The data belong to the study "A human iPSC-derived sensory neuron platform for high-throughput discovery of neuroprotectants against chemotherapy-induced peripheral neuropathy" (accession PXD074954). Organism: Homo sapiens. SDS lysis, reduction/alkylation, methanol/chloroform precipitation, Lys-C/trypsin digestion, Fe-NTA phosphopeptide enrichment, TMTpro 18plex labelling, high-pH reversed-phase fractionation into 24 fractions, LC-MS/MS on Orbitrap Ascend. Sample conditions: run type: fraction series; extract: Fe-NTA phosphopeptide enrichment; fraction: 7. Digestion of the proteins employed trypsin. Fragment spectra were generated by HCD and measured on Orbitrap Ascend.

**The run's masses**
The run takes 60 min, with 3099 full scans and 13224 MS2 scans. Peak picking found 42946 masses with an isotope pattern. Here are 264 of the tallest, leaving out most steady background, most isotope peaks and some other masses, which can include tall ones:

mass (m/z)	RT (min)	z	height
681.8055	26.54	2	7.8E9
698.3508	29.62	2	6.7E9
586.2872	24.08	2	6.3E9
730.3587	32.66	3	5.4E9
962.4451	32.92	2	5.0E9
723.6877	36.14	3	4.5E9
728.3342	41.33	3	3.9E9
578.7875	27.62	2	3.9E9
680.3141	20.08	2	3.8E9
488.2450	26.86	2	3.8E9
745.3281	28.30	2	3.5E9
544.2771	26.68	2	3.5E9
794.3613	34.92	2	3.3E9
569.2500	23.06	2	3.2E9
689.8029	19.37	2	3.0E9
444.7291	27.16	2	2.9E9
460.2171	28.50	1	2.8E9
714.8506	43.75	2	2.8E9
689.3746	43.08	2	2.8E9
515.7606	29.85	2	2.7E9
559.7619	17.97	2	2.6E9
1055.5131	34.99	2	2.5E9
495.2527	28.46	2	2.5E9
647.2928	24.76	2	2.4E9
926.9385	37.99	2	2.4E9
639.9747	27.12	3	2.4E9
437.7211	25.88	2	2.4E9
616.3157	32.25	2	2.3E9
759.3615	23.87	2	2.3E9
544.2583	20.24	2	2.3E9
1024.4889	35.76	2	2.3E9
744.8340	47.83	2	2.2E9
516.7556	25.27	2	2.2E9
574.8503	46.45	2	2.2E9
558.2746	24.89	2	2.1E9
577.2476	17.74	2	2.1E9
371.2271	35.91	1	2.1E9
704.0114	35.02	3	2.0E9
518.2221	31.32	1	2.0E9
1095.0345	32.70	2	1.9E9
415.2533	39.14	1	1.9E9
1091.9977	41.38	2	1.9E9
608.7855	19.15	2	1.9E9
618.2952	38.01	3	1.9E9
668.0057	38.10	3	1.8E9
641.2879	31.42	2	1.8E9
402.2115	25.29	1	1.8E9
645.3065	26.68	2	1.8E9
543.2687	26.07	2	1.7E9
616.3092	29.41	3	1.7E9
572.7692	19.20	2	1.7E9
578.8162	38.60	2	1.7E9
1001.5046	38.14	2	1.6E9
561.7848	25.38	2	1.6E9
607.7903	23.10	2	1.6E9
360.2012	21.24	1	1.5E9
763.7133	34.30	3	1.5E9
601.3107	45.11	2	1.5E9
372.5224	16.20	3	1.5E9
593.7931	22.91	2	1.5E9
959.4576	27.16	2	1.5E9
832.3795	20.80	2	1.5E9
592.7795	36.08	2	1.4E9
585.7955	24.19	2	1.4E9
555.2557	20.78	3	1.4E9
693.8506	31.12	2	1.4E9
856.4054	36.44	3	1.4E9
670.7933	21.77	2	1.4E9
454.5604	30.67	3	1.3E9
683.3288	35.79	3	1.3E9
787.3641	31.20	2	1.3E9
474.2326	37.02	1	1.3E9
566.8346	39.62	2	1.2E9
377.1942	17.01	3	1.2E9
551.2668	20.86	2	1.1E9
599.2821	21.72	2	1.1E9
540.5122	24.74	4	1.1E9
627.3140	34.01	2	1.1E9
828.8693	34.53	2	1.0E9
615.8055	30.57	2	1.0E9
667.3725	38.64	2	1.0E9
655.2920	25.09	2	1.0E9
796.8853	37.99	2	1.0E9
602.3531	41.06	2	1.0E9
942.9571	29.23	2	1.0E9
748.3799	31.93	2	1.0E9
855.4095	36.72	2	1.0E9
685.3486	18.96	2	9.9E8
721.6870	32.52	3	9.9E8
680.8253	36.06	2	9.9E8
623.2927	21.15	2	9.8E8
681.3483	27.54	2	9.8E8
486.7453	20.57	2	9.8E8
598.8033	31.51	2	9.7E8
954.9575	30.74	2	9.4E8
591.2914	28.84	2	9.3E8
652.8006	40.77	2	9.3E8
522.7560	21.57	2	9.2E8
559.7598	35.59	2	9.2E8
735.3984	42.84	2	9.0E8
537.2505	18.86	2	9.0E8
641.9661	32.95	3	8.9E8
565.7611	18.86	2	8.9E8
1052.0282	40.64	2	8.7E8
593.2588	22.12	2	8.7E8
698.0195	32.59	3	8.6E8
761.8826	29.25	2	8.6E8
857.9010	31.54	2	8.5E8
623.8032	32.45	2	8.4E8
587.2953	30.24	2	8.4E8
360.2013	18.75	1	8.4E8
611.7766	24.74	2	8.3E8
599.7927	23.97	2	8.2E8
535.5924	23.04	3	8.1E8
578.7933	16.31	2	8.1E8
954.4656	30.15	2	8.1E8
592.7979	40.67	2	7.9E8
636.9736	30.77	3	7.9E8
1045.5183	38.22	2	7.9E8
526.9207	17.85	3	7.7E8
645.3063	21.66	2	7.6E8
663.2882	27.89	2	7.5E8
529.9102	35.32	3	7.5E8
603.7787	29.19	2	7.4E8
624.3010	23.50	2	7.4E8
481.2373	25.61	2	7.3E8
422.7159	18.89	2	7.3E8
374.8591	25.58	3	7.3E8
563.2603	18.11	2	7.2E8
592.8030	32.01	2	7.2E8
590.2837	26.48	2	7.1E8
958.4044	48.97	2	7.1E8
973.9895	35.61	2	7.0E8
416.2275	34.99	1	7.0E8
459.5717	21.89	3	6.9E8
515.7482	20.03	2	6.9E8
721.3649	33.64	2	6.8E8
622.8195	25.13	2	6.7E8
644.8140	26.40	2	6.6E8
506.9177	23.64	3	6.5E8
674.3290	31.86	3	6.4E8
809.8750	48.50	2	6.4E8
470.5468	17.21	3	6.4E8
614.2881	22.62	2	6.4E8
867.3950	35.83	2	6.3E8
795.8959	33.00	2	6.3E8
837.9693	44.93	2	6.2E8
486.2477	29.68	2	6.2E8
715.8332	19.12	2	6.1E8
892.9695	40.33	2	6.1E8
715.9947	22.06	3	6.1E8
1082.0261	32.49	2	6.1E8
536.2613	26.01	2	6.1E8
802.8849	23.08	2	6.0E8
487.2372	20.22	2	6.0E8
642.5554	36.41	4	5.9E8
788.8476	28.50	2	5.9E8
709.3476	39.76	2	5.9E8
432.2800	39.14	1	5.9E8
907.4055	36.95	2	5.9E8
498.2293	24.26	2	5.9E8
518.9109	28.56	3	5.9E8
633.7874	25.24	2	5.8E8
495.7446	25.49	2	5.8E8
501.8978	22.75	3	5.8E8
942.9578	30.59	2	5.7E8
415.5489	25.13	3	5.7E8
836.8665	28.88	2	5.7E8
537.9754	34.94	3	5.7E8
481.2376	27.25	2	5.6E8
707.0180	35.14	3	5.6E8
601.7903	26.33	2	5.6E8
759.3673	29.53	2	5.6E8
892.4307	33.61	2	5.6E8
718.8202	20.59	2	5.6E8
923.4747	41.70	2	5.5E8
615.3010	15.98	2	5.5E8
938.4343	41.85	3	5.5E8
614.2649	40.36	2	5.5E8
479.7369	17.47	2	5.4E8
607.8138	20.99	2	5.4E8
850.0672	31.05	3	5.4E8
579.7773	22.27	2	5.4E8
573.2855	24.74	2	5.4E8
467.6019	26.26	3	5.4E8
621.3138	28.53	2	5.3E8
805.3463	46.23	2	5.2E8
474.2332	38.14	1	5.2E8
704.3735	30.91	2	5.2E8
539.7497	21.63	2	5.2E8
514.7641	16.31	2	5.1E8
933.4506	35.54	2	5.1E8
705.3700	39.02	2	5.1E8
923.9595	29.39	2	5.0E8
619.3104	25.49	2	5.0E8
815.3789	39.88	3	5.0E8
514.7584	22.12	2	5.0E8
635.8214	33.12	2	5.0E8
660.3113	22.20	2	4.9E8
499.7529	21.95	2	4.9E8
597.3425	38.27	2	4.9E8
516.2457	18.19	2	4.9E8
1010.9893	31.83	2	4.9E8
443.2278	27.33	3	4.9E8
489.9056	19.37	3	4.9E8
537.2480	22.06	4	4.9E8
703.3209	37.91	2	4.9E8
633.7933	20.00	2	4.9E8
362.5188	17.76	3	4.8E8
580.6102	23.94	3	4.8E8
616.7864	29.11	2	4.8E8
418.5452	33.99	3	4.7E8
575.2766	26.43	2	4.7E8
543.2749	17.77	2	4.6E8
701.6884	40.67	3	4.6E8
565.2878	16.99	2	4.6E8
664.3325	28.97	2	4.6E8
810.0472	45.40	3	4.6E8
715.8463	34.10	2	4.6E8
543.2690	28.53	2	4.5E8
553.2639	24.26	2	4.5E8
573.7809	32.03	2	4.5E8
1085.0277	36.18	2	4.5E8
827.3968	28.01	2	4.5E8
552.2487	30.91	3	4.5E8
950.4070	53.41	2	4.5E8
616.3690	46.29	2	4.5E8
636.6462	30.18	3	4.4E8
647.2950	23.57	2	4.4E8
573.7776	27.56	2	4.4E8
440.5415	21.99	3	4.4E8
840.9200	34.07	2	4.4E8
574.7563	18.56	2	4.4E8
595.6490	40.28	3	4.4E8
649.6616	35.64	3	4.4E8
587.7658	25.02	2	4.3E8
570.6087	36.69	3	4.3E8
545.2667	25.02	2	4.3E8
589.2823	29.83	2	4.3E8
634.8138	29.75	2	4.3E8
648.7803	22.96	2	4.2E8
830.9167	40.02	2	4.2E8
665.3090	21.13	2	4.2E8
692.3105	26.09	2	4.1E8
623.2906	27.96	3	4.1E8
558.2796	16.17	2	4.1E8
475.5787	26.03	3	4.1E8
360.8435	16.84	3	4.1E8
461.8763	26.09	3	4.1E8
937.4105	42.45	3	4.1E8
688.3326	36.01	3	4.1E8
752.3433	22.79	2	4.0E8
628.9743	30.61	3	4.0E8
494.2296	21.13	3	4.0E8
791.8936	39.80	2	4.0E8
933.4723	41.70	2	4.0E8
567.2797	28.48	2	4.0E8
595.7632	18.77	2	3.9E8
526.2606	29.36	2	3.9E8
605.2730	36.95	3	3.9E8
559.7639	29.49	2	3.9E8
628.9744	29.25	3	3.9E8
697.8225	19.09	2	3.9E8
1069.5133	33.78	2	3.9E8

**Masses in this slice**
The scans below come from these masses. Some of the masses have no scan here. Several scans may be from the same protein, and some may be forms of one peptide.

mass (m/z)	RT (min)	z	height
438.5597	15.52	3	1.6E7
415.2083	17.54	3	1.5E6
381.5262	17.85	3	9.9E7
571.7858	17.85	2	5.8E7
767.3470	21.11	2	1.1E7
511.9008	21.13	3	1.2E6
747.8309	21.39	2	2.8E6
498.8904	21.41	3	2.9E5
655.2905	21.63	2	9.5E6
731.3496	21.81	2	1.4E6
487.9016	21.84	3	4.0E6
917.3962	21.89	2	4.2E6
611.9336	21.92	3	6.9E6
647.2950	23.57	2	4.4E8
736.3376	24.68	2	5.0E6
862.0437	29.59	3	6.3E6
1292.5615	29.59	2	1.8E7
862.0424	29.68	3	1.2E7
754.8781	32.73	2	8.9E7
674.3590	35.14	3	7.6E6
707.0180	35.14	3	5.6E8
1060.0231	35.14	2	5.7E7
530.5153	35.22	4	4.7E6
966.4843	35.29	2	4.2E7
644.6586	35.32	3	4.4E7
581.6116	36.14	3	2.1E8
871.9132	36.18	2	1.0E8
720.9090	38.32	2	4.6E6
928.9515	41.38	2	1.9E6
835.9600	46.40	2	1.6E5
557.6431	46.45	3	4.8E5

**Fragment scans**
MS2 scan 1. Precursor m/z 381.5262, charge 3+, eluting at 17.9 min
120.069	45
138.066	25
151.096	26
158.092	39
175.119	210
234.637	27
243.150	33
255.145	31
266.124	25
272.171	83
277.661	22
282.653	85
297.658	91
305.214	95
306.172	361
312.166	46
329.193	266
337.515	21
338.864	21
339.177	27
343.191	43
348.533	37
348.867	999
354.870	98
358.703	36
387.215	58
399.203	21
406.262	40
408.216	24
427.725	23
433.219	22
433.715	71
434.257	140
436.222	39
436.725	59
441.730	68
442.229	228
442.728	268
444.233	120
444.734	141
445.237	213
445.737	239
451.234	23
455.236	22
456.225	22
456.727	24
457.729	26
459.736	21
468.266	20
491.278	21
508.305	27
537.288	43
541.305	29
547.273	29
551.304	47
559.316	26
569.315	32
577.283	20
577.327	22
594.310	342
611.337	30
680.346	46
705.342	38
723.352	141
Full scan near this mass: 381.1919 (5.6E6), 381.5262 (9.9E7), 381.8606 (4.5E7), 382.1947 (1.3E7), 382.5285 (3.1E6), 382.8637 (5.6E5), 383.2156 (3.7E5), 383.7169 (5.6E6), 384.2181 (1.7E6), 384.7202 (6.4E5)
Marked peaks: 175.119: y1 | 272.171: y2 | 329.193: y3 | 243.150: y4++ | 434.257: b1 | 491.278: b2 | 158.092: y1-NH3 | 255.145: y2-NH3 | 312.166: y3-NH3 | 468.266: y4-NH3 | 234.637: y4-NH3++ | 277.661: y5-H3PO4++ | 611.337: y6-H3PO4 | 306.172: y6-H3PO4++ | 358.703: b4-H3PO4++ | 387.215: b5-H3PO4++ | 406.262: a1 | 348.867: prec-H3PO4+++ | 305.214: intact tag
Top candidate: (tmtpro)-EGS(ph)RGPR
Confidence in the match: almost certain, 99%
Competing matches: none found
Protein: Nucleolar RNA helicase 2 (DDX21, Q9NR30)

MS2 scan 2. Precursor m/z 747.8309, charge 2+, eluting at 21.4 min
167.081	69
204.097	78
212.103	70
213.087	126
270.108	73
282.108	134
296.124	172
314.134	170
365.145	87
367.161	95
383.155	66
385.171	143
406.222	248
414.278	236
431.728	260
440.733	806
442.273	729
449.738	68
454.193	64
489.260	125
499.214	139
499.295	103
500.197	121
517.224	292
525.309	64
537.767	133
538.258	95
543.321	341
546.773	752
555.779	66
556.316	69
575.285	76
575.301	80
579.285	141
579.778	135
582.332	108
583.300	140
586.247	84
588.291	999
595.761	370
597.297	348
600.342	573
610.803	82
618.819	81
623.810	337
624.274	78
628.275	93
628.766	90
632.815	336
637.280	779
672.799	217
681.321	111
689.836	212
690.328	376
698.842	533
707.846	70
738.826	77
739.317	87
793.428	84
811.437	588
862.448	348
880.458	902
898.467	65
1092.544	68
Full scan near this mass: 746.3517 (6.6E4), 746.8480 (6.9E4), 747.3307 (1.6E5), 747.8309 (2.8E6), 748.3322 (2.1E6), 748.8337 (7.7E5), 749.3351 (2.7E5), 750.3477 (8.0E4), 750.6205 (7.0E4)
Marked peaks: 204.097: y2 | 517.224: y5 | 442.273: b1 | 543.321: b2 | 600.342: b3 | 811.437: b5 | 406.222: b5++ | 595.761: b8++ | 499.214: y5-H2O | 500.197: y5-NH3 | 586.247: y6-H3PO4 | 525.309: b2-H2O | 582.332: b3-H2O | 793.428: b5-H2O | 880.458: b6-H3PO4 | 440.733: b6-H3PO4++ | 489.260: b7-H3PO4++ | 1092.544: b8-H3PO4 | 546.773: b8-H3PO4++ | 597.297: b9-H3PO4++ | 637.280: b9-H2O++ | 632.815: b10-H3PO4++ | 672.799: b10-H2O++ | 414.278: a1 | 698.842: prec-H3PO4++ | 738.826: prec-H2O++ | 739.317: prec-NH3++ | 212.103: internal PN | 213.087: internal PD | 296.124: internal PDT-H2O | 314.134: internal PDT | 385.171: internal PDTA
Top candidate: (tmtpro)-HTGPNS(ph)PDTAN
Confidence in the match: almost certain, 99%
Competing matches: none found
Protein: Heterogeneous nuclear ribonucleoprotein H (HNRNPH1, P31943) (or a close relative)

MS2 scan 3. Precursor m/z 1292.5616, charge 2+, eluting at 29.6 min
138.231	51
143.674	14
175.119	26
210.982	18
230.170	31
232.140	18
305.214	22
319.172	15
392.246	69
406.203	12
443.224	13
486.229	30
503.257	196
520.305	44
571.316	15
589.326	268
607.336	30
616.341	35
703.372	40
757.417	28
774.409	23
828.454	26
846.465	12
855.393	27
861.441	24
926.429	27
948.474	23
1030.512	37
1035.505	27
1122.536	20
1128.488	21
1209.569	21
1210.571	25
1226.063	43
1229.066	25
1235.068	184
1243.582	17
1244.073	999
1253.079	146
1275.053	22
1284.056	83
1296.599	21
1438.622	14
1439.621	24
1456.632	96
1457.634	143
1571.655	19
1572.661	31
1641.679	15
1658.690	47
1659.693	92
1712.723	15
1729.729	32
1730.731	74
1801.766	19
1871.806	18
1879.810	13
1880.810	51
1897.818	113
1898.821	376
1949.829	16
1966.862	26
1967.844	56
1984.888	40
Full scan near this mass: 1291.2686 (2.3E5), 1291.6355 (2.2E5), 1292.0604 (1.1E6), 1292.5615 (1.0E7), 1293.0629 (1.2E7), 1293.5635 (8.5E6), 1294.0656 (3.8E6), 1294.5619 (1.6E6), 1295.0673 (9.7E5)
Marked peaks: 175.119: y1 | 232.140: y2 | 319.172: y3 | 406.203: y4 | 503.257: y5 | 616.341: y6 | 703.372: y7 | 774.409: y8 | 861.441: y9 | 948.474: y10 | 1035.505: y11 | 1122.536: y12 | 1209.569: y13 | 1296.599: y14 | 1456.632: y15 | 1571.655: y16 | 1658.690: y17 | 1729.729: y18 | 1897.818: y20 | 392.246: b1 | 520.305: b2 | 855.393: b5 | 926.429: b6 | 1128.488: b8 | 486.229: y5-NH3 | 1438.622: y15-H2O | 1879.810: y20-H2O | 589.326: b3-H3PO4 | 757.417: b5-H3PO4 | 828.454: b6-H3PO4 | 1030.512: b8-H3PO4 | 1712.723: b15-H3PO4 | 1243.582: prec-H3PO4++ | 1284.056: prec-NH3++ | 305.214: intact tag | 1210.571: y13 13C | 1439.621: y15-H2O 13C | 1457.634: y15 13C | 1572.661: y16 13C | 1659.693: y17 13C
Top candidate: (tmtpro)-SQS(ph)PAASDC(cam)SSSSSSASLPSSGR
Confidence in the match: almost certain, 99%
Competing matches: none found
Protein: BAG family molecular chaperone regulator 3 (BAG3, O95817)

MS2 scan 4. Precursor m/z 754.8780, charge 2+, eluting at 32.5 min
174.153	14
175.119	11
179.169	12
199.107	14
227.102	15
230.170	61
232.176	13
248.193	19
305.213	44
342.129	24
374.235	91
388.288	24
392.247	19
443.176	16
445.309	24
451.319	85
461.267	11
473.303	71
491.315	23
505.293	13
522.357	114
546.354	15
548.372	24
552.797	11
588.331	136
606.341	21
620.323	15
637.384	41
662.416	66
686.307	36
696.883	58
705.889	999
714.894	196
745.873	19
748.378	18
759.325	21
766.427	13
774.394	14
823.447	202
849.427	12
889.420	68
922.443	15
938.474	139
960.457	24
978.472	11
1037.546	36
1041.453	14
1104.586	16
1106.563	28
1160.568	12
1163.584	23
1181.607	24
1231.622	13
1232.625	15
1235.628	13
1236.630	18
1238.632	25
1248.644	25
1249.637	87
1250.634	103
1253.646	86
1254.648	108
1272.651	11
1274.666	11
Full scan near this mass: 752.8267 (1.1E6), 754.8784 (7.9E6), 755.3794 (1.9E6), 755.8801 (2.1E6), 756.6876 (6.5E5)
Marked peaks: 451.319: y1 | 522.357: y2 | 637.384: y3 | 766.427: y4 | 823.447: y5 | 938.474: y6 | 1037.546: y7 | 686.307: b3 | 473.303: b2-H3PO4 | 588.331: b3-H3PO4 | 774.394: b5-H3PO4 | 889.420: b6-H3PO4 | 960.457: b7-H3PO4 | 705.889: prec-H3PO4++ | 745.873: prec-H2O++ | 305.213: intact tag
Top candidate: (tmtpro)-S(ph)VDGEDAK(tmtpro)
Confidence in the match: almost certain, 99%
Competing matches: none found
Protein: Synaptotagmin-6 (SYT6, Q5T7P8)

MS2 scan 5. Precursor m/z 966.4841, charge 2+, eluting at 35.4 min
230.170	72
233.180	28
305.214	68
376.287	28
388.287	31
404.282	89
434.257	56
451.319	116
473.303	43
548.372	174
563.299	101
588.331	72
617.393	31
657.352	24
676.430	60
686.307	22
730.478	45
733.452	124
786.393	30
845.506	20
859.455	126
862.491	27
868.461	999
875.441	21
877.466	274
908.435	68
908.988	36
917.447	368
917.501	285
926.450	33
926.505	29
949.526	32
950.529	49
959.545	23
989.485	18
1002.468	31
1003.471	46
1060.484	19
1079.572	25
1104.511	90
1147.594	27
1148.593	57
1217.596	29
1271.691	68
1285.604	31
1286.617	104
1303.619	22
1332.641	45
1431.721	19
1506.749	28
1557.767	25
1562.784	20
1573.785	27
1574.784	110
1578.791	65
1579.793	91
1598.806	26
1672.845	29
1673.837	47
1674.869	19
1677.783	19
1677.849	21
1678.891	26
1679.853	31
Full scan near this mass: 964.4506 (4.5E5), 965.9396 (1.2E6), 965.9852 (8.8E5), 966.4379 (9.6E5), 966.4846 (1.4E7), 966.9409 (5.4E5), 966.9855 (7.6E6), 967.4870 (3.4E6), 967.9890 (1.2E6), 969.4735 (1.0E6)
Marked peaks: 451.319: y1 | 548.372: y2 | 434.257: b1 | 563.299: b2 | 875.441: b5 | 989.485: b6 | 1104.511: b7 | 1217.596: b8 | 617.393: y3-H3PO4 | 730.478: y4-H3PO4 | 845.506: y5-H3PO4 | 926.450: y5-NH3 | 959.545: y6-H3PO4 | 1271.691: y9-H3PO4 | 1286.617: b9-H3PO4 | 917.501: prec-H3PO4++ | 305.214: intact tag
Top candidate: (tmtpro)-EEPSQNDIS(ph)PK(tmtpro)
Confidence in the match: almost certain, 99%
Competing matches: none found
Protein: Nucleolar RNA helicase 2 (DDX21, Q9NR30)

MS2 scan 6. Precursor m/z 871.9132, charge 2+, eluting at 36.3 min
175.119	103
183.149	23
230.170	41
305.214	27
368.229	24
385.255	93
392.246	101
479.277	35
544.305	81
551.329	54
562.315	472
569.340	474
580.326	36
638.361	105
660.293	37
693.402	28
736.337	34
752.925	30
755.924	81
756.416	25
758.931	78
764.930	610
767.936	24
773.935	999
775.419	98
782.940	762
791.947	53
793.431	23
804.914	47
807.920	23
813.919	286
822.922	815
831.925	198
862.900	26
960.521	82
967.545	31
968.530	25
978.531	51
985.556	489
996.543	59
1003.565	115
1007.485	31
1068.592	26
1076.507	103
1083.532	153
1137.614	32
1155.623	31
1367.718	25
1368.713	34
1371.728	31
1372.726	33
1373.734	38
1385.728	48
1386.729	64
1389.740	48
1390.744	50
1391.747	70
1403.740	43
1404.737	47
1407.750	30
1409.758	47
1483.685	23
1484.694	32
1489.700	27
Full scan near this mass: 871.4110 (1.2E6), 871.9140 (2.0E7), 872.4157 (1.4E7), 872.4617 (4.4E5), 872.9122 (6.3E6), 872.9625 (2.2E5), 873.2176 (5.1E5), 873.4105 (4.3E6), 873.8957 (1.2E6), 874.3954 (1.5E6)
Marked peaks: 175.119: y1 | 385.255: y3 | 569.340: y5 | 736.337: y6 | 1083.532: y9 | 392.246: b1 | 479.277: b2 | 660.293: b3 | 1007.485: b6 | 368.229: y3-NH3 | 551.329: y5-H2O | 638.361: y6-H3PO4 | 775.419: y7-H3PO4 | 985.556: y9-H3PO4 | 562.315: b3-H3PO4 | 1076.507: b7-H3PO4 | 822.922: prec-H3PO4++ | 862.900: prec-H2O++ | 305.214: intact tag
Top candidate: (tmtpro)-SST(ph)PLHS(ph)PSPIR
Confidence in the match: highly likely, 95%
Competing matches: none found
Protein: BAG family molecular chaperone regulator 3 (BAG3, O95817)

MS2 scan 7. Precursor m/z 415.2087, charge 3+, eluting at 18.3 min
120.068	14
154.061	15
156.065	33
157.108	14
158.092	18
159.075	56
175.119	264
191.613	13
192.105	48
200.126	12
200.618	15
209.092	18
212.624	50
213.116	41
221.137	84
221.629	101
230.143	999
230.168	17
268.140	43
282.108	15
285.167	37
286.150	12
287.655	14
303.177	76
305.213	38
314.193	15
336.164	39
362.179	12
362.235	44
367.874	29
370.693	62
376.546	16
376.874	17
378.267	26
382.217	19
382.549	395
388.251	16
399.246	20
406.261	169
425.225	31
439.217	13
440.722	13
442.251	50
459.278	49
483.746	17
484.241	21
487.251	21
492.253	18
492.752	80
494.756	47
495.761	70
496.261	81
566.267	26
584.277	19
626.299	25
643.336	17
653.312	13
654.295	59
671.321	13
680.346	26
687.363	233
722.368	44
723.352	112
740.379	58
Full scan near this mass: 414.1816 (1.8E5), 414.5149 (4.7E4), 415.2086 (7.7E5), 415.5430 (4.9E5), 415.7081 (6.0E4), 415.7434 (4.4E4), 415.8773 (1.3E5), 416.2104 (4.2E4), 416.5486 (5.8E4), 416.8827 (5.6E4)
Marked peaks: 175.119: y1 | 459.278: y3 | 230.143: y3++ | 287.655: y4++ | 192.105: y4+++ | 406.261: b1 | 157.108: y1-H2O | 158.092: y1-NH3 | 314.193: y2-NH3 | 442.251: y3-NH3 | 221.629: y3-NH3++ | 740.379: y6-H3PO4 | 370.693: y6-H3PO4++ | 687.363: b4-H3PO4 | 378.267: a1 | 382.549: prec-H3PO4+++ | 285.167: internal QR | 305.213: intact tag
Top candidate: (tmtpro)-TPS(ph)DQRR
Confidence in the match: almost certain, 99%
Competing matches: none found
Protein: Ras association domain-containing protein 2 (RASSF2, P50749)

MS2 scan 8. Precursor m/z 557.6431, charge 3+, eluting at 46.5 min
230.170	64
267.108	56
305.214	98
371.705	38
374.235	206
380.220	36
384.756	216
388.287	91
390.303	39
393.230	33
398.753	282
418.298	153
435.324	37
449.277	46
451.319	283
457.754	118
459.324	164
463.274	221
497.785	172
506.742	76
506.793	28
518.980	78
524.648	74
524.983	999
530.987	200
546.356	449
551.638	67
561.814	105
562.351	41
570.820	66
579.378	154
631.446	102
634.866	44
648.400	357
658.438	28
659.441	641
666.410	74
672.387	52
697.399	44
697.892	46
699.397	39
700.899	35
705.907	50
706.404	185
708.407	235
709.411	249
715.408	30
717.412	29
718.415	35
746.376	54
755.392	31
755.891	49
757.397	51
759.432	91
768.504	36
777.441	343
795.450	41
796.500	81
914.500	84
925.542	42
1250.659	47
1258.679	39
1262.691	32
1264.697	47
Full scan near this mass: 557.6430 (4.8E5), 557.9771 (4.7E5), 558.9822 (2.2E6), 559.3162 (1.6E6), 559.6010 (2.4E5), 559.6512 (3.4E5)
Marked peaks: 451.319: y1 | 579.378: y2 | 746.376: y3 | 506.742: y5++ | 418.298: b1 | 546.356: b2 | 659.441: b3 | 796.500: b4 | 398.753: b4++ | 925.542: b5 | 463.274: b5++ | 562.351: y2-NH3 | 648.400: y3-H3PO4 | 777.441: y4-H3PO4 | 914.500: y5-H3PO4 | 457.754: y5-H3PO4++ | 497.785: b6-H3PO4++ | 561.814: b7-H3PO4++ | 390.303: a1 | 631.446: a3 | 768.504: a4 | 524.983: prec-H3PO4+++ | 551.638: prec-H2O+++ | 267.108: internal HE | 305.214: intact tag
Top candidate: (tmtpro)-LQLHES(ph)QK(tmtpro)
Confidence in the match: almost certain, 99%
Competing matches: none found
Protein: Src substrate cortactin (CTTN, Q14247)

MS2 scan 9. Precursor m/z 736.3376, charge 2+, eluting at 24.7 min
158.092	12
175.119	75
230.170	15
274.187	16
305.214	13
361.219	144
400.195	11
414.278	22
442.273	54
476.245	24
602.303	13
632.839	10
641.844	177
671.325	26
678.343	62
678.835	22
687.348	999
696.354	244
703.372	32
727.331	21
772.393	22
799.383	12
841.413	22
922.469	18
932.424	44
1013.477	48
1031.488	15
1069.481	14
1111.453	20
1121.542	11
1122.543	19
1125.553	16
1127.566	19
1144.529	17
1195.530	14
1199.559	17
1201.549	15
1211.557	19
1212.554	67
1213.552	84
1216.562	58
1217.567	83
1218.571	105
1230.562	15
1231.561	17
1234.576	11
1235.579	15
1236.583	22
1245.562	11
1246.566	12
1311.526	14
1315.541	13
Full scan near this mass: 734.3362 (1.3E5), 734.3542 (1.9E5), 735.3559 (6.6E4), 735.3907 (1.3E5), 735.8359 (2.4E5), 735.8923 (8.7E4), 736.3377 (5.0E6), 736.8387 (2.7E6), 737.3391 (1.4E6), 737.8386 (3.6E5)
Marked peaks: 175.119: y1 | 274.187: y2 | 361.219: y3 | 476.245: y4 | 703.372: y6 | 442.273: b1 | 602.303: b2 | 1111.453: b6 | 158.092: y1-NH3 | 772.393: y7-H3PO4 | 932.424: y8-H3PO4 | 671.325: b3-H3PO4 | 799.383: b4-H3PO4 | 400.195: b4-H3PO4++ | 1013.477: b6-H3PO4 | 414.278: a1 | 687.348: prec-H3PO4++ | 727.331: prec-H2O++ | 305.214: intact tag
Top candidate: (tmtpro)-HC(cam)S(ph)QVDSVR
Confidence in the match: almost certain, 99%
Competing matches: none found
Protein: Src substrate cortactin (CTTN, Q14247)

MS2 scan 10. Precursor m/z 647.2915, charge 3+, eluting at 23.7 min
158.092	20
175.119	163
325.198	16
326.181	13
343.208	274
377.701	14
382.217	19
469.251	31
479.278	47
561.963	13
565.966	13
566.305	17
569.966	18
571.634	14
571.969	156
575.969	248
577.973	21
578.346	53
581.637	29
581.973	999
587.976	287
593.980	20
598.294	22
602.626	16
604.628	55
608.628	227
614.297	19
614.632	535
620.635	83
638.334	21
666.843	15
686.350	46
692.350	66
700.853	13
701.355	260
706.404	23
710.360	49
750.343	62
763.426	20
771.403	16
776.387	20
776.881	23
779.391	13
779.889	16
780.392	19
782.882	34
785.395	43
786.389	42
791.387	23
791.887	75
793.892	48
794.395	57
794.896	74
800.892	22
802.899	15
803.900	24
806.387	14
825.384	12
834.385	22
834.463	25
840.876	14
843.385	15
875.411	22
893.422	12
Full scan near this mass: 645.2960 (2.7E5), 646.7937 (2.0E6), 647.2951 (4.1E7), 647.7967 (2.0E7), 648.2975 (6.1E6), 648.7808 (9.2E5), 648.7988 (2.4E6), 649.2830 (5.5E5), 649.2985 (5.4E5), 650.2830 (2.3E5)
Marked peaks: 175.119: y1 | 343.208: y3 | 479.278: b2 | 578.346: b3 | 706.404: b4 | 763.426: b5 | 834.463: b6 | 158.092: y1-NH3 | 325.198: y3-H2O | 326.181: y3-NH3 | 469.251: y5-H3PO4 | 598.294: y6-H3PO4 | 377.701: y7-H3PO4++ | 638.334: b10-H3PO4++ | 666.843: b11-H3PO4++ | 750.343: b12-H3PO4++ | 834.385: b14-H3PO4++ | 614.632: prec-H3PO4+++
Top candidate: (tmtpro)-SSVQGASS(ph)REGS(ph)PAR
Confidence in the match: about even, 60%
Competing matches: (tmtpro)-SSVQGAS(ph)SREGS(ph)PAR [about even, 40%]
Protein: BAG family molecular chaperone regulator 3 (BAG3, O95817)

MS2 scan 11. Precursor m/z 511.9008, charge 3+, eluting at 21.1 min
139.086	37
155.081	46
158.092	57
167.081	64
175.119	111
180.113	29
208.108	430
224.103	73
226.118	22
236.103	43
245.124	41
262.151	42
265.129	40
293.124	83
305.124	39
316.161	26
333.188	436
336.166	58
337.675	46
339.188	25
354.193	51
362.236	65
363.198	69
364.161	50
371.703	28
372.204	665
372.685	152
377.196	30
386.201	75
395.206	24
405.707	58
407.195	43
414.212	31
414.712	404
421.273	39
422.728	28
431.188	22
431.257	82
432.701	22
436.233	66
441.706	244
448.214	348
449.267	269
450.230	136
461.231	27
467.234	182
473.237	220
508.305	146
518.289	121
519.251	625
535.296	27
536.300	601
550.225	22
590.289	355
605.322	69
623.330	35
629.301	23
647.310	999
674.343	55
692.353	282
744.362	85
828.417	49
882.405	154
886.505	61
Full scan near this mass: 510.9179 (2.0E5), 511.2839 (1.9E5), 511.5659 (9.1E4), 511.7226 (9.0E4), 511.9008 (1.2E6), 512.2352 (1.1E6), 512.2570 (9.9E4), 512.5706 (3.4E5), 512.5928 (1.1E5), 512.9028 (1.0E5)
Marked peaks: 175.119: y1 | 262.151: y2 | 333.188: y3 | 448.214: y4 | 519.251: y5 | 590.289: y6 | 647.310: y7 | 744.362: y8 | 372.685: y8++ | 362.236: b1 | 449.267: b2 | 536.300: b3 | 623.330: b4 | 158.092: y1-NH3 | 245.124: y2-NH3 | 316.161: y3-NH3 | 431.188: y4-NH3 | 629.301: y7-H2O | 407.195: y9-H3PO4++ | 431.257: b2-H2O | 518.289: b3-H2O | 605.322: b4-H2O | 692.353: b5-H3PO4 | 421.273: a2 | 508.305: a3 | 155.081: internal PG | 226.118: internal PGA
Top candidate: (tmtpro)-GSSSS(ph)PGAADASR
Confidence in the match: almost certain, 98%
Competing matches: none found
Protein: Protein phosphatase 1M (PPM1M, Q96MI6)

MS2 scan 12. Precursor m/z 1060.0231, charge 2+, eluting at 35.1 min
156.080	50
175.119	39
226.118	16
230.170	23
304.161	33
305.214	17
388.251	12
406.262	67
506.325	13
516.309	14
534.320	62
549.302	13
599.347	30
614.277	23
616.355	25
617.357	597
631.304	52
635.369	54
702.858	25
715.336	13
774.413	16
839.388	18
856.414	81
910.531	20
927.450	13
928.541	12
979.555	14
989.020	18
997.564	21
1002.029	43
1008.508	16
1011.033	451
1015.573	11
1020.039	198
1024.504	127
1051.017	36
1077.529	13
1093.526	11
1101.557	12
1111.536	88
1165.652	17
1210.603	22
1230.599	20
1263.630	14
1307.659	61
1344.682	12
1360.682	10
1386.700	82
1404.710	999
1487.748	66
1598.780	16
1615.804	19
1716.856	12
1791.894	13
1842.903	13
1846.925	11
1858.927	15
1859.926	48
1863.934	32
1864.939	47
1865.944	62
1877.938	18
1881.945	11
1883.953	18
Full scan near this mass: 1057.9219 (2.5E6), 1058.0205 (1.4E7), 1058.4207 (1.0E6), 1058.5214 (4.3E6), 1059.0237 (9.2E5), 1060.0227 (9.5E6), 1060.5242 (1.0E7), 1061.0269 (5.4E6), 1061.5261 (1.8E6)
Marked peaks: 175.119: y1 | 304.161: y2 | 631.304: y5 | 856.414: y7 | 927.450: y8 | 1024.504: y9 | 1111.536: y10 | 1210.603: y11 | 1307.659: y12 | 1404.710: y13 | 702.858: y13++ | 406.262: b1 | 534.320: b2 | 715.336: b3 | 1008.508: b6 | 1263.630: b9 | 1360.682: b10 | 614.277: y5-NH3 | 839.388: y7-NH3 | 1093.526: y10-H2O | 1386.700: y13-H2O | 1487.748: y14-H3PO4 | 1615.804: y15-H3PO4 | 516.309: b2-H2O | 617.357: b3-H3PO4 | 910.531: b6-H3PO4 | 997.564: b7-H3PO4 | 1077.529: b7-H2O | 1165.652: b9-H3PO4 | 506.325: a2 | 1011.033: prec-H3PO4++ | 1051.017: prec-H2O++ | 226.118: internal PQ | 549.302: internal PPVSPA | 305.214: intact tag
Top candidate: (tmtpro)-TQT(ph)PPVSPAPQPTEER
Confidence in the match: almost certain, 99%
Competing matches: none found
Protein: Src substrate cortactin (CTTN, Q14247)

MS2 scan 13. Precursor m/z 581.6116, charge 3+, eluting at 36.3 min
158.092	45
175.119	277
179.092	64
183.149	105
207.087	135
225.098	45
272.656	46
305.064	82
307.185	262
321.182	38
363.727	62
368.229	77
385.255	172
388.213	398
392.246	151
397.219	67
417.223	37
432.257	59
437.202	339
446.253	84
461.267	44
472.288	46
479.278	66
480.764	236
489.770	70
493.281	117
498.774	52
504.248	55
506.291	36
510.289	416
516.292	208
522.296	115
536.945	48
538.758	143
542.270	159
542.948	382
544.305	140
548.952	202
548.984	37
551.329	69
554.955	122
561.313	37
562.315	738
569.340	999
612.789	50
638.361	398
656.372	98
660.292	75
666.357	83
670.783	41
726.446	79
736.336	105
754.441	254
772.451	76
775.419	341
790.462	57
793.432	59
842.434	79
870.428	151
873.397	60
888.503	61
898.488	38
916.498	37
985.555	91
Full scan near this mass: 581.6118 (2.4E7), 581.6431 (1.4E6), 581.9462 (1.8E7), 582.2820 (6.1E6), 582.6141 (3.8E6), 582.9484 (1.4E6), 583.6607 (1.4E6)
The same neutral mass as scan 6, in a different charge state and at about the same time. Shared peaks include scan 6's b1, b2, b3, y1, y3, y5 and y6.
Marked peaks: 175.119: y1 | 385.255: y3 | 472.288: y4 | 569.340: y5 | 736.336: y6 | 873.397: y7 | 437.202: y7++ | 542.270: y9++ | 392.246: b1 | 479.278: b2 | 660.292: b3 | 870.428: b5 | 504.248: b6++ | 158.092: y1-NH3 | 368.229: y3-NH3 | 551.329: y5-H2O | 638.361: y6-H3PO4 | 775.419: y7-H3PO4 | 388.213: y7-H3PO4++ | 888.503: y8-H3PO4 | 985.555: y9-H3PO4 | 493.281: y9-H3PO4++ | 461.267: b2-H2O | 562.315: b3-H3PO4 | 772.451: b5-H3PO4 | 538.758: b7-H3PO4++ | 670.783: b9-H2O++ | 842.434: a5 | 548.952: prec-H3PO4+++ | 305.064: internal HS(ph)
Top candidate: (tmtpro)-SST(ph)PLHS(ph)PSPIR
Confidence in the match: highly likely, 95%
Competing matches: none found
Protein: BAG family molecular chaperone regulator 3 (BAG3, O95817)

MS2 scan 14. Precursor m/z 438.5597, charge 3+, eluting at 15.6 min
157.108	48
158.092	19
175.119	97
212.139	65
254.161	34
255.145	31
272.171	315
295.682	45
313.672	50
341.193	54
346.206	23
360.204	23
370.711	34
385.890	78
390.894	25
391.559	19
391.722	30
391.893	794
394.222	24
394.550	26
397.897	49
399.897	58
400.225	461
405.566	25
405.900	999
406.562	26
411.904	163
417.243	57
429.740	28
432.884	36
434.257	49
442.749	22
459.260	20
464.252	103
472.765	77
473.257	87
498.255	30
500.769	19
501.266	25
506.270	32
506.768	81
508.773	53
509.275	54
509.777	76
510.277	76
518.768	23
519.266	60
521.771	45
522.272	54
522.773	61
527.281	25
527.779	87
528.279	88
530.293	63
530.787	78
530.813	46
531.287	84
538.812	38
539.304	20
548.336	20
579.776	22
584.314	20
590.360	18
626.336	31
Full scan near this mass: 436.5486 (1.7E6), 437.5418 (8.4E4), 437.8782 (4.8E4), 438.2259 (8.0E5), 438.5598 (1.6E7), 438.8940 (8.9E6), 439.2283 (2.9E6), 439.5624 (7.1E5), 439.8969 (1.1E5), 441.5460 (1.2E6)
Marked peaks: 175.119: y1 | 272.171: y2 | 434.257: b1 | 590.360: b2 | 295.682: b2++ | 360.204: b3++ | 157.108: y1-H2O | 158.092: y1-NH3 | 254.161: y2-H2O | 255.145: y2-NH3 | 341.193: y3-H3PO4 | 626.336: y5-H3PO4 | 313.672: y5-H3PO4++ | 391.722: y6-H3PO4++ | 429.740: b4-NH3++ | 472.765: b5-H3PO4++ | 405.900: prec-H3PO4+++ | 432.884: prec-NH3+++
Top candidate: (tmtpro)-ERERS(ph)PR
Confidence in the match: almost certain, 99%
Competing matches: none found
Protein: E3 ubiquitin-protein ligase RBBP6 (RBBP6, Q7Z6E9) (or a close relative)

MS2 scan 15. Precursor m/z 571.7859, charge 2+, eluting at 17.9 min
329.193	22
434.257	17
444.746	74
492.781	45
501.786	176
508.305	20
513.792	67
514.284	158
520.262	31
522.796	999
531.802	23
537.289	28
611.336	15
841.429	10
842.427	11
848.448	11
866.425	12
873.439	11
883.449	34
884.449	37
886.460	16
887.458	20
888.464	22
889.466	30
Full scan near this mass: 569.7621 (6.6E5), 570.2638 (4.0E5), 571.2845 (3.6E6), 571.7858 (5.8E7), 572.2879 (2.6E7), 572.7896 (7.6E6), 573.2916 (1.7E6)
Marked peaks: 329.193: y3 | 434.257: b1 | 611.336: y6-H3PO4 | 522.796: prec-H3PO4++
Top candidate: (tmtpro)-EGS(ph)RGPR
Confidence in the match: highly likely, 90%
Competing matches: none found
Protein: Nucleolar RNA helicase 2 (DDX21, Q9NR30)

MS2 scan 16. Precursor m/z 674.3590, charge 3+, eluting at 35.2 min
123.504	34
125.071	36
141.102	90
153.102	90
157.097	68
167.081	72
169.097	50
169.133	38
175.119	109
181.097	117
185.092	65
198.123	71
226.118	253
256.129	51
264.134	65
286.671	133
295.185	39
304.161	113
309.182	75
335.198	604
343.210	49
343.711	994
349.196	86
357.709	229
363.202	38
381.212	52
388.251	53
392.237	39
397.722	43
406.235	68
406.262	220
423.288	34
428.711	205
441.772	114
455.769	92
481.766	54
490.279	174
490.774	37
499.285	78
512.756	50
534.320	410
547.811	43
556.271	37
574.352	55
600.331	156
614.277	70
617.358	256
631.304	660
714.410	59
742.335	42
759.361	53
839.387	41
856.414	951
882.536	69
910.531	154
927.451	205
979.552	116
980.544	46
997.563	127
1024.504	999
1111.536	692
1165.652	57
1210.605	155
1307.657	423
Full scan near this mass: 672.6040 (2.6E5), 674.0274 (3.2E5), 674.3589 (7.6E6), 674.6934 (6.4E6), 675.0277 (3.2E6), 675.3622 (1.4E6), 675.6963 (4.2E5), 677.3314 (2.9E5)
Against scan 12, this peptide measures about 97.98 Da lighter. Shared peaks include that scan's y2, y5, y7, y8, y9, y10, y11 and y12. Moved by the same mass: scan 12's b3 to 617.358, b6 to 910.531, b9 to 1165.652.
Marked peaks: 175.119: y1 | 304.161: y2 | 631.304: y5 | 759.361: y6 | 856.414: y7 | 428.711: y7++ | 927.451: y8 | 1024.504: y9 | 512.756: y9++ | 1111.536: y10 | 556.271: y10++ | 1210.605: y11 | 1307.657: y12 | 406.262: b1 | 534.320: b2 | 617.358: b3 | 714.410: b4 | 910.531: b6 | 997.563: b7 | 1165.652: b9 | 614.277: y5-NH3 | 742.335: y6-NH3 | 839.387: y7-NH3 | 600.331: b3-NH3 | 979.552: b7-H2O | 980.544: b7-NH3 | 882.536: a6 | 141.102: internal PA-CO | 153.102: internal T(-h2o)P-CO | 157.097: internal SP-CO | 167.081: internal SP-H2O | 169.097: internal PA | 181.097: internal T(-h2o)P | 185.092: internal SP | 198.123: internal PQ-CO | 226.118: internal PQ | 256.129: internal SPA | 381.212: internal PPVS
Top candidate: (tmtpro)-TQT(-h2o)PPVSPAPQPTEER
Confidence in the match: highly likely, 90%
Competing matches: none found
Protein: Src substrate cortactin (CTTN, Q14247)

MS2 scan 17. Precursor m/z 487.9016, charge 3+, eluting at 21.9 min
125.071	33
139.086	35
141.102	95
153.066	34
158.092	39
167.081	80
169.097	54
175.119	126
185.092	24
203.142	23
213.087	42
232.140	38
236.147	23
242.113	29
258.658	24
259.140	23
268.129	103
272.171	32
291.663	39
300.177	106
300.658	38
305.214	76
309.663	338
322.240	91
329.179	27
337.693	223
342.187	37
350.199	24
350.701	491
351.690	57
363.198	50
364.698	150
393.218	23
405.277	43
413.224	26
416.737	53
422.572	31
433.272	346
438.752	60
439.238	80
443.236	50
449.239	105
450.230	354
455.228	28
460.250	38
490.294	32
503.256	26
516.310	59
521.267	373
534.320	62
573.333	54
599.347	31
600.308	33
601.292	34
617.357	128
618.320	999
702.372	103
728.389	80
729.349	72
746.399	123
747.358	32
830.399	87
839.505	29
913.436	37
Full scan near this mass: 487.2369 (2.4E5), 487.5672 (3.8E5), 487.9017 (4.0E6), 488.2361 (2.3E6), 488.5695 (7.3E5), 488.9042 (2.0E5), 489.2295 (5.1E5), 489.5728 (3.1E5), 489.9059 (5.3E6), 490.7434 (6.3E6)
Marked peaks: 175.119: y1 | 363.198: y3 | 450.230: y4 | 521.267: y5 | 618.320: y6 | 309.663: y6++ | 747.358: y7 | 433.272: b1 | 534.320: b2 | 158.092: y1-NH3 | 259.140: y2-NH3 | 503.256: y5-H2O | 600.308: y6-H2O | 601.292: y6-NH3 | 300.658: y6-H2O++ | 729.349: y7-H2O | 830.399: y8-H3PO4 | 516.310: b2-H2O | 617.357: b3-H3PO4 | 746.399: b4-H3PO4 | 405.277: a1 | 141.102: internal PA-CO | 169.097: internal PA | 305.214: intact tag
Top candidate: (tmtpro)-QTT(ph)EPASSTR
Confidence in the match: highly likely, 90%
Competing matches: (tmtpro)-QT(ph)TEPASSTR [less likely, 5%]
Protein: Synaptotagmin-6 (SYT6, Q5T7P8)

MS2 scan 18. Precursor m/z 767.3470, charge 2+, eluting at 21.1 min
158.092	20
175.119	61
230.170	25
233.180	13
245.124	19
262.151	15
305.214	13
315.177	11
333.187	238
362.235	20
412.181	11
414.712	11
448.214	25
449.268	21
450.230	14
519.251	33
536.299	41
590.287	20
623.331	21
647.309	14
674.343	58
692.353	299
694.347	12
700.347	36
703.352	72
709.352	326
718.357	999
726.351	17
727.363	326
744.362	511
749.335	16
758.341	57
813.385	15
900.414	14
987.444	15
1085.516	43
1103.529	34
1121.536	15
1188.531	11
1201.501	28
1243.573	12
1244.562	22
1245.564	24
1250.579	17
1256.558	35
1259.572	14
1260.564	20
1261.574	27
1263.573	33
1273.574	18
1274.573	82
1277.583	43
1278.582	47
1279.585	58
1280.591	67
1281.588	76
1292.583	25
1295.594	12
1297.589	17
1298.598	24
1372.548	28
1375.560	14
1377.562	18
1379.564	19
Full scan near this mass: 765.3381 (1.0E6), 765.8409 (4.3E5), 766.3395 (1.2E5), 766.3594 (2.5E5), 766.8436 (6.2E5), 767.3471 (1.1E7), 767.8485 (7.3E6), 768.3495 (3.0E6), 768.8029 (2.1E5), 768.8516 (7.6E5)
Same neutral mass as scan 11, in a different charge state and at about the same time. The peaks in common include scan 11's y1, y2, y3, y4, y5, y6, y7 and y8.
Marked peaks: 175.119: y1 | 262.151: y2 | 333.187: y3 | 448.214: y4 | 519.251: y5 | 590.287: y6 | 647.309: y7 | 744.362: y8 | 362.235: b1 | 449.268: b2 | 536.299: b3 | 623.331: b4 | 1201.501: b10 | 158.092: y1-NH3 | 245.124: y2-NH3 | 315.177: y3-H2O | 726.351: y8-H2O | 813.385: y9-H3PO4 | 900.414: y10-H3PO4 | 987.444: y11-H3PO4 | 692.353: b5-H3PO4 | 1103.529: b10-H3PO4 | 718.357: prec-H3PO4++ | 758.341: prec-H2O++ | 412.181: internal PGAAD | 305.214: intact tag
Top candidate: (tmtpro)-GSSSS(ph)PGAADASR
Confidence in the match: almost certain, 99%
Competing matches: none found
Protein: Protein phosphatase 1M (PPM1M, Q96MI6)

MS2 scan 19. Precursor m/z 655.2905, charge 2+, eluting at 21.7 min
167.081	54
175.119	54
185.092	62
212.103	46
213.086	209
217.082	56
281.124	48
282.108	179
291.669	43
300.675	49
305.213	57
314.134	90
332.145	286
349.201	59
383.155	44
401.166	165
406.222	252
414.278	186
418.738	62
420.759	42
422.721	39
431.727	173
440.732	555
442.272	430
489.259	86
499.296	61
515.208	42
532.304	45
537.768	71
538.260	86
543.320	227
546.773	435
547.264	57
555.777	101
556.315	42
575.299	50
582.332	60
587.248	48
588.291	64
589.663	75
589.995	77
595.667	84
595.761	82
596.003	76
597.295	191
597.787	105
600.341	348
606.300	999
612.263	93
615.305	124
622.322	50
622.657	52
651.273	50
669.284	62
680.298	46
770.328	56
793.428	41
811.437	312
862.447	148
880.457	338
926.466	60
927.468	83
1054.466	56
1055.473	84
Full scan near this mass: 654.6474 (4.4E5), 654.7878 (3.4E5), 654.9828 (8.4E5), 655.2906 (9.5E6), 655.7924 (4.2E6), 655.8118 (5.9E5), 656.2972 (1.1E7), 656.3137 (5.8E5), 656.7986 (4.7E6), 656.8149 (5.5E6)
Compared with scan 2, the neutral mass is about 185.08 Da lighter. Shared peaks include scan 2's b1, b2, b3, b5, b5++ and b8++. Shifted by that mass: scan 2's y5 to 332.145 (y3 here).
Marked peaks: 332.145: y3 | 442.272: b1 | 543.320: b2 | 600.341: b3 | 349.201: b4++ | 811.437: b5 | 406.222: b5++ | 595.761: b8++ | 217.082: y2-H2O | 314.134: y3-H2O | 401.166: y4-H3PO4 | 515.208: y5-H3PO4 | 612.263: y6-H3PO4 | 669.284: y7-H3PO4 | 770.328: y8-H3PO4 | 582.332: b3-H2O | 793.428: b5-H2O | 880.457: b6-H3PO4 | 440.732: b6-H3PO4++ | 489.259: b7-H3PO4++ | 546.773: b8-H3PO4++ | 587.248: b8-NH3++ | 414.278: a1 | 606.300: prec-H3PO4++ | 185.092: internal PD-CO | 212.103: internal PN | 213.086: internal PD | 305.213: intact tag
Top candidate: (tmtpro)-HTGPNS(ph)PDT
Confidence in the match: almost certain, 99%
Competing matches: none found
Protein: Heterogeneous nuclear ribonucleoprotein H (HNRNPH1, P31943) (or a close relative)

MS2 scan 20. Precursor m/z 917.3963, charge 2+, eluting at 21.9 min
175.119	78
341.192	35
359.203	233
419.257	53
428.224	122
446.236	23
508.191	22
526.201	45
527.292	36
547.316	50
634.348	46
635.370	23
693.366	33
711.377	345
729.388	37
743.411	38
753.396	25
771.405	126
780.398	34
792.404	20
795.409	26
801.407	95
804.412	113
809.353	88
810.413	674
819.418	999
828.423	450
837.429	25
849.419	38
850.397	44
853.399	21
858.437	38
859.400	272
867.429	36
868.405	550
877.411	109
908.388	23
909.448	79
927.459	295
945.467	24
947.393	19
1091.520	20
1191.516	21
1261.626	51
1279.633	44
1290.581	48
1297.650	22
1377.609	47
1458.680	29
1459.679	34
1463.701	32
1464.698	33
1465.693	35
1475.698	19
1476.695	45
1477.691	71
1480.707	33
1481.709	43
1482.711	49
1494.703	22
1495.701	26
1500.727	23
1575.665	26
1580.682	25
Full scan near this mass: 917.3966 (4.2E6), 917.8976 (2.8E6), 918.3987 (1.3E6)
Marked peaks: 175.119: y1 | 359.203: y3 | 526.201: y4 | 809.353: y7 | 419.257: b1 | 547.316: b2 | 634.348: b3 | 771.405: b4 | 858.437: b5 | 341.192: y3-H2O | 428.224: y4-H3PO4 | 508.191: y4-H2O | 527.292: y5-H3PO4 | 711.377: y7-H3PO4 | 753.396: b4-H2O | 927.459: b6-H3PO4 | 1191.516: b8-H2O | 1290.581: b9-H2O | 1377.609: b10-H3PO4 | 743.411: a4 | 868.405: prec-H3PO4++ | 908.388: prec-H2O++
Top candidate: (tmtpro)-NQSHSS(ph)PSVS(ph)PSR
Confidence in the match: highly likely, 95%
Competing matches: none found
Protein: E3 ubiquitin-protein ligase RBBP6 (RBBP6, Q7Z6E9)

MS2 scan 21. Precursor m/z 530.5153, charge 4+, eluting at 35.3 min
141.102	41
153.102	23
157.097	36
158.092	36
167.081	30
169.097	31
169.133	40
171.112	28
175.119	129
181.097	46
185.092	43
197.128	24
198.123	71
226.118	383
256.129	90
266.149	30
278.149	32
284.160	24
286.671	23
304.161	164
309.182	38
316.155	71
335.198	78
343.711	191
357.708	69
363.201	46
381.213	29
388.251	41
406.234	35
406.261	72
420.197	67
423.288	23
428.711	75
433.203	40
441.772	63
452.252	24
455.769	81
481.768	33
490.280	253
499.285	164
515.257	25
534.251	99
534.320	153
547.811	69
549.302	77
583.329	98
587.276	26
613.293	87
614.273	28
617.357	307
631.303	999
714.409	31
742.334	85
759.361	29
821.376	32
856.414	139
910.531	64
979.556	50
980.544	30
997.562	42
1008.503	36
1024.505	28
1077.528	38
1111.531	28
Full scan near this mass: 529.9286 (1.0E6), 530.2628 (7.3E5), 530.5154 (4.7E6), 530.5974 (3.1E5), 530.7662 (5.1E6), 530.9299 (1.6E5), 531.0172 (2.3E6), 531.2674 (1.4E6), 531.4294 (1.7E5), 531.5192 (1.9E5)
Same neutral mass as scan 12, in a different charge state and at about the same time. Shared peaks include that scan's b2, b6, y1, y2, y5, y7, y9 and y10.
Marked peaks: 175.119: y1 | 304.161: y2 | 433.203: y3 | 534.251: y4 | 631.303: y5 | 316.155: y5++ | 759.361: y6 | 856.414: y7 | 428.711: y7++ | 1024.505: y9 | 1111.531: y10 | 406.261: b1 | 534.320: b2 | 1008.503: b6 | 158.092: y1-NH3 | 613.293: y5-H2O | 614.273: y5-NH3 | 742.334: y6-NH3 | 420.197: y7-NH3++ | 617.357: b3-H3PO4 | 714.409: b4-H3PO4 | 910.531: b6-H3PO4 | 997.562: b7-H3PO4 | 1077.528: b7-H2O | 141.102: internal PA-CO | 157.097: internal SP-CO | 167.081: internal SP-H2O | 169.097: internal PA | 169.133: internal PV-CO | 185.092: internal SP | 197.128: internal PV | 198.123: internal PQ-CO | 226.118: internal PQ | 256.129: internal SPA | 266.149: internal PAP | 284.160: internal PVS | 381.213: internal PPVS | 452.252: internal PVSPA | 549.302: internal PPVSPA
Top candidate: (tmtpro)-TQT(ph)PPVSPAPQPTEER
Confidence in the match: almost certain, 99%
Competing matches: none found
Protein: Src substrate cortactin (CTTN, Q14247)

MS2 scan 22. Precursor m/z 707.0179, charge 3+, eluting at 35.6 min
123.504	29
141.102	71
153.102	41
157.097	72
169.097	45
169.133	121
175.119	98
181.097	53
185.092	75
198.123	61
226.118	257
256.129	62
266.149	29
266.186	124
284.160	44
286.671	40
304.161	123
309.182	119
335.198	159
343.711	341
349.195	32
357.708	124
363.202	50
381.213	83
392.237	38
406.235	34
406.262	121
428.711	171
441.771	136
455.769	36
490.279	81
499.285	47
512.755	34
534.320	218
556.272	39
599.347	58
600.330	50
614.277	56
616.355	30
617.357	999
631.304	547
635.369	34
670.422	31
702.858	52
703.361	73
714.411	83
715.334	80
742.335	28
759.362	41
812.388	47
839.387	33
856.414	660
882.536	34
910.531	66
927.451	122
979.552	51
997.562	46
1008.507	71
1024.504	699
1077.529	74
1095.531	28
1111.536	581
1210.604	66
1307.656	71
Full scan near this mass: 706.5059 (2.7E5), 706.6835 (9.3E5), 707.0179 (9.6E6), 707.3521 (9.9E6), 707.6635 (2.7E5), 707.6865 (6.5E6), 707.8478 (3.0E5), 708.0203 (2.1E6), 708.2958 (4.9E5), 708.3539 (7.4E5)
The same neutral mass as scan 21, in a different charge state and at about the same time. The peaks in common include scan 21's y1, y2, y5, y6, y7, y7++, y9 and y10.
Marked peaks: 175.119: y1 | 304.161: y2 | 631.304: y5 | 759.362: y6 | 856.414: y7 | 428.711: y7++ | 927.451: y8 | 1024.504: y9 | 512.755: y9++ | 1111.536: y10 | 556.272: y10++ | 1210.604: y11 | 1307.656: y12 | 702.858: y13++ | 406.262: b1 | 534.320: b2 | 715.334: b3 | 812.388: b4 | 1008.507: b6 | 1095.531: b7 | 614.277: y5-NH3 | 742.335: y6-NH3 | 839.387: y7-NH3 | 617.357: b3-H3PO4 | 714.411: b4-H3PO4 | 910.531: b6-H3PO4 | 997.562: b7-H3PO4 | 1077.529: b7-H2O | 141.102: internal PA-CO | 157.097: internal SP-CO | 169.097: internal PA | 185.092: internal SP | 198.123: internal PQ-CO | 226.118: internal PQ | 256.129: internal SPA | 266.149: internal PAP | 284.160: internal PVS | 381.213: internal PPVS | 703.361: y13++ 13C
Top candidate: (tmtpro)-TQT(ph)PPVSPAPQPTEER
Confidence in the match: almost certain, 99%
Competing matches: none found
Protein: Src substrate cortactin (CTTN, Q14247)

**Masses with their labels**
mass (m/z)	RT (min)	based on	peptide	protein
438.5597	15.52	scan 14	(tmtpro)-ERERS(ph)PR	RBBP6 (or a close relative)
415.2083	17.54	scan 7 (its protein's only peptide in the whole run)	(tmtpro)-TPS(ph)DQRR	RASSF2 (rests on one peptide)
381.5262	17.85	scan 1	(tmtpro)-EGS(ph)RGPR	DDX21
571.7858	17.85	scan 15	(tmtpro)-EGS(ph)RGPR	DDX21
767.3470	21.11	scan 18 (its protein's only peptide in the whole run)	(tmtpro)-GSSSS(ph)PGAADASR	PPM1M (rests on one peptide)
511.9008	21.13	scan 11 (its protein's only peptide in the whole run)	(tmtpro)-GSSSS(ph)PGAADASR	PPM1M (rests on one peptide)
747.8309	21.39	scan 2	(tmtpro)-HTGPNS(ph)PDTAN	HNRNPH1 (or a close relative)
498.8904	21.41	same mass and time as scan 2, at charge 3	(tmtpro)-HTGPNS(ph)PDTAN	HNRNPH1 (or a close relative)
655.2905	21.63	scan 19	(tmtpro)-HTGPNS(ph)PDT	HNRNPH1 (or a close relative)
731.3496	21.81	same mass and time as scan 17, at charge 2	(tmtpro)-QTT(ph)EPASSTR (site uncertain)	SYT6
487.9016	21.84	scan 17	(tmtpro)-QTT(ph)EPASSTR (site uncertain)	SYT6
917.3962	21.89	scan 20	(tmtpro)-NQSHSS(ph)PSVS(ph)PSR	RBBP6
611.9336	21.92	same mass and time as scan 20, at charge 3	(tmtpro)-NQSHSS(ph)PSVS(ph)PSR	RBBP6
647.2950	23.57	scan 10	(tmtpro)-SSVQGASS(ph)REGS(ph)PAR (site uncertain)	BAG3
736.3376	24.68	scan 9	(tmtpro)-HC(cam)S(ph)QVDSVR	CTTN
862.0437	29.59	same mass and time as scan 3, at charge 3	(tmtpro)-SQS(ph)PAASDC(cam)SSSSSSASLPSSGR	BAG3
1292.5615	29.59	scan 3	(tmtpro)-SQS(ph)PAASDC(cam)SSSSSSASLPSSGR	BAG3
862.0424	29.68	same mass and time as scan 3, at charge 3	(tmtpro)-SQS(ph)PAASDC(cam)SSSSSSASLPSSGR	BAG3
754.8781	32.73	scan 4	(tmtpro)-S(ph)VDGEDAK(tmtpro)	SYT6
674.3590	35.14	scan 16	(tmtpro)-TQT(-h2o)PPVSPAPQPTEER	CTTN
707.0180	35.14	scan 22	(tmtpro)-TQT(ph)PPVSPAPQPTEER	CTTN
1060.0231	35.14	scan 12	(tmtpro)-TQT(ph)PPVSPAPQPTEER	CTTN
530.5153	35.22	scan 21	(tmtpro)-TQT(ph)PPVSPAPQPTEER	CTTN
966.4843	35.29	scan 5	(tmtpro)-EEPSQNDIS(ph)PK(tmtpro)	DDX21
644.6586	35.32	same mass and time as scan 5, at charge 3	(tmtpro)-EEPSQNDIS(ph)PK(tmtpro)	DDX21
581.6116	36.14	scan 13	(tmtpro)-SST(ph)PLHS(ph)PSPIR	BAG3
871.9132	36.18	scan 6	(tmtpro)-SST(ph)PLHS(ph)PSPIR	BAG3
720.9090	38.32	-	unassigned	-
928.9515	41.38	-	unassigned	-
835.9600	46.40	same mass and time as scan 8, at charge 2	(tmtpro)-LQLHES(ph)QK(tmtpro)	CTTN
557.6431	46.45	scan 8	(tmtpro)-LQLHES(ph)QK(tmtpro)	CTTN

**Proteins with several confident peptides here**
- Scans 1, 5 and 15: 2 peptides of Nucleolar RNA helicase 2 (DDX21, Q9NR30). These scans cover residues 81-91 and 749-755 of its 783 residues.
- Scans 2 and 19: 2 peptides of Heterogeneous nuclear ribonucleoprotein H (HNRNPH1, P31943). These scans cover residues 99-109 of its 449 residues. Each could also come from a close relative.
- Scans 3, 6, 10 and 13: 3 peptides of BAG family molecular chaperone regulator 3 (BAG3, O95817). These scans cover residues 171-193 and 268-294 of its 575 residues.
- Scans 4 and 17: 2 peptides of Synaptotagmin-6 (SYT6, Q5T7P8). These scans cover residues 162-171 and 216-223 of its 510 residues.
- Scans 8, 9, 12, 16, 21 and 22: 3 peptides of Src substrate cortactin (CTTN, Q14247). These scans cover residues 111-119, 256-263 and 399-414 of its 550 residues.
- Scans 14 and 20: 2 peptides of E3 ubiquitin-protein ligase RBBP6 (RBBP6, Q7Z6E9). These scans cover residues 1048-1054 and 1690-1702 of its 1792 residues. 1 of the peptides could also come from a close relative.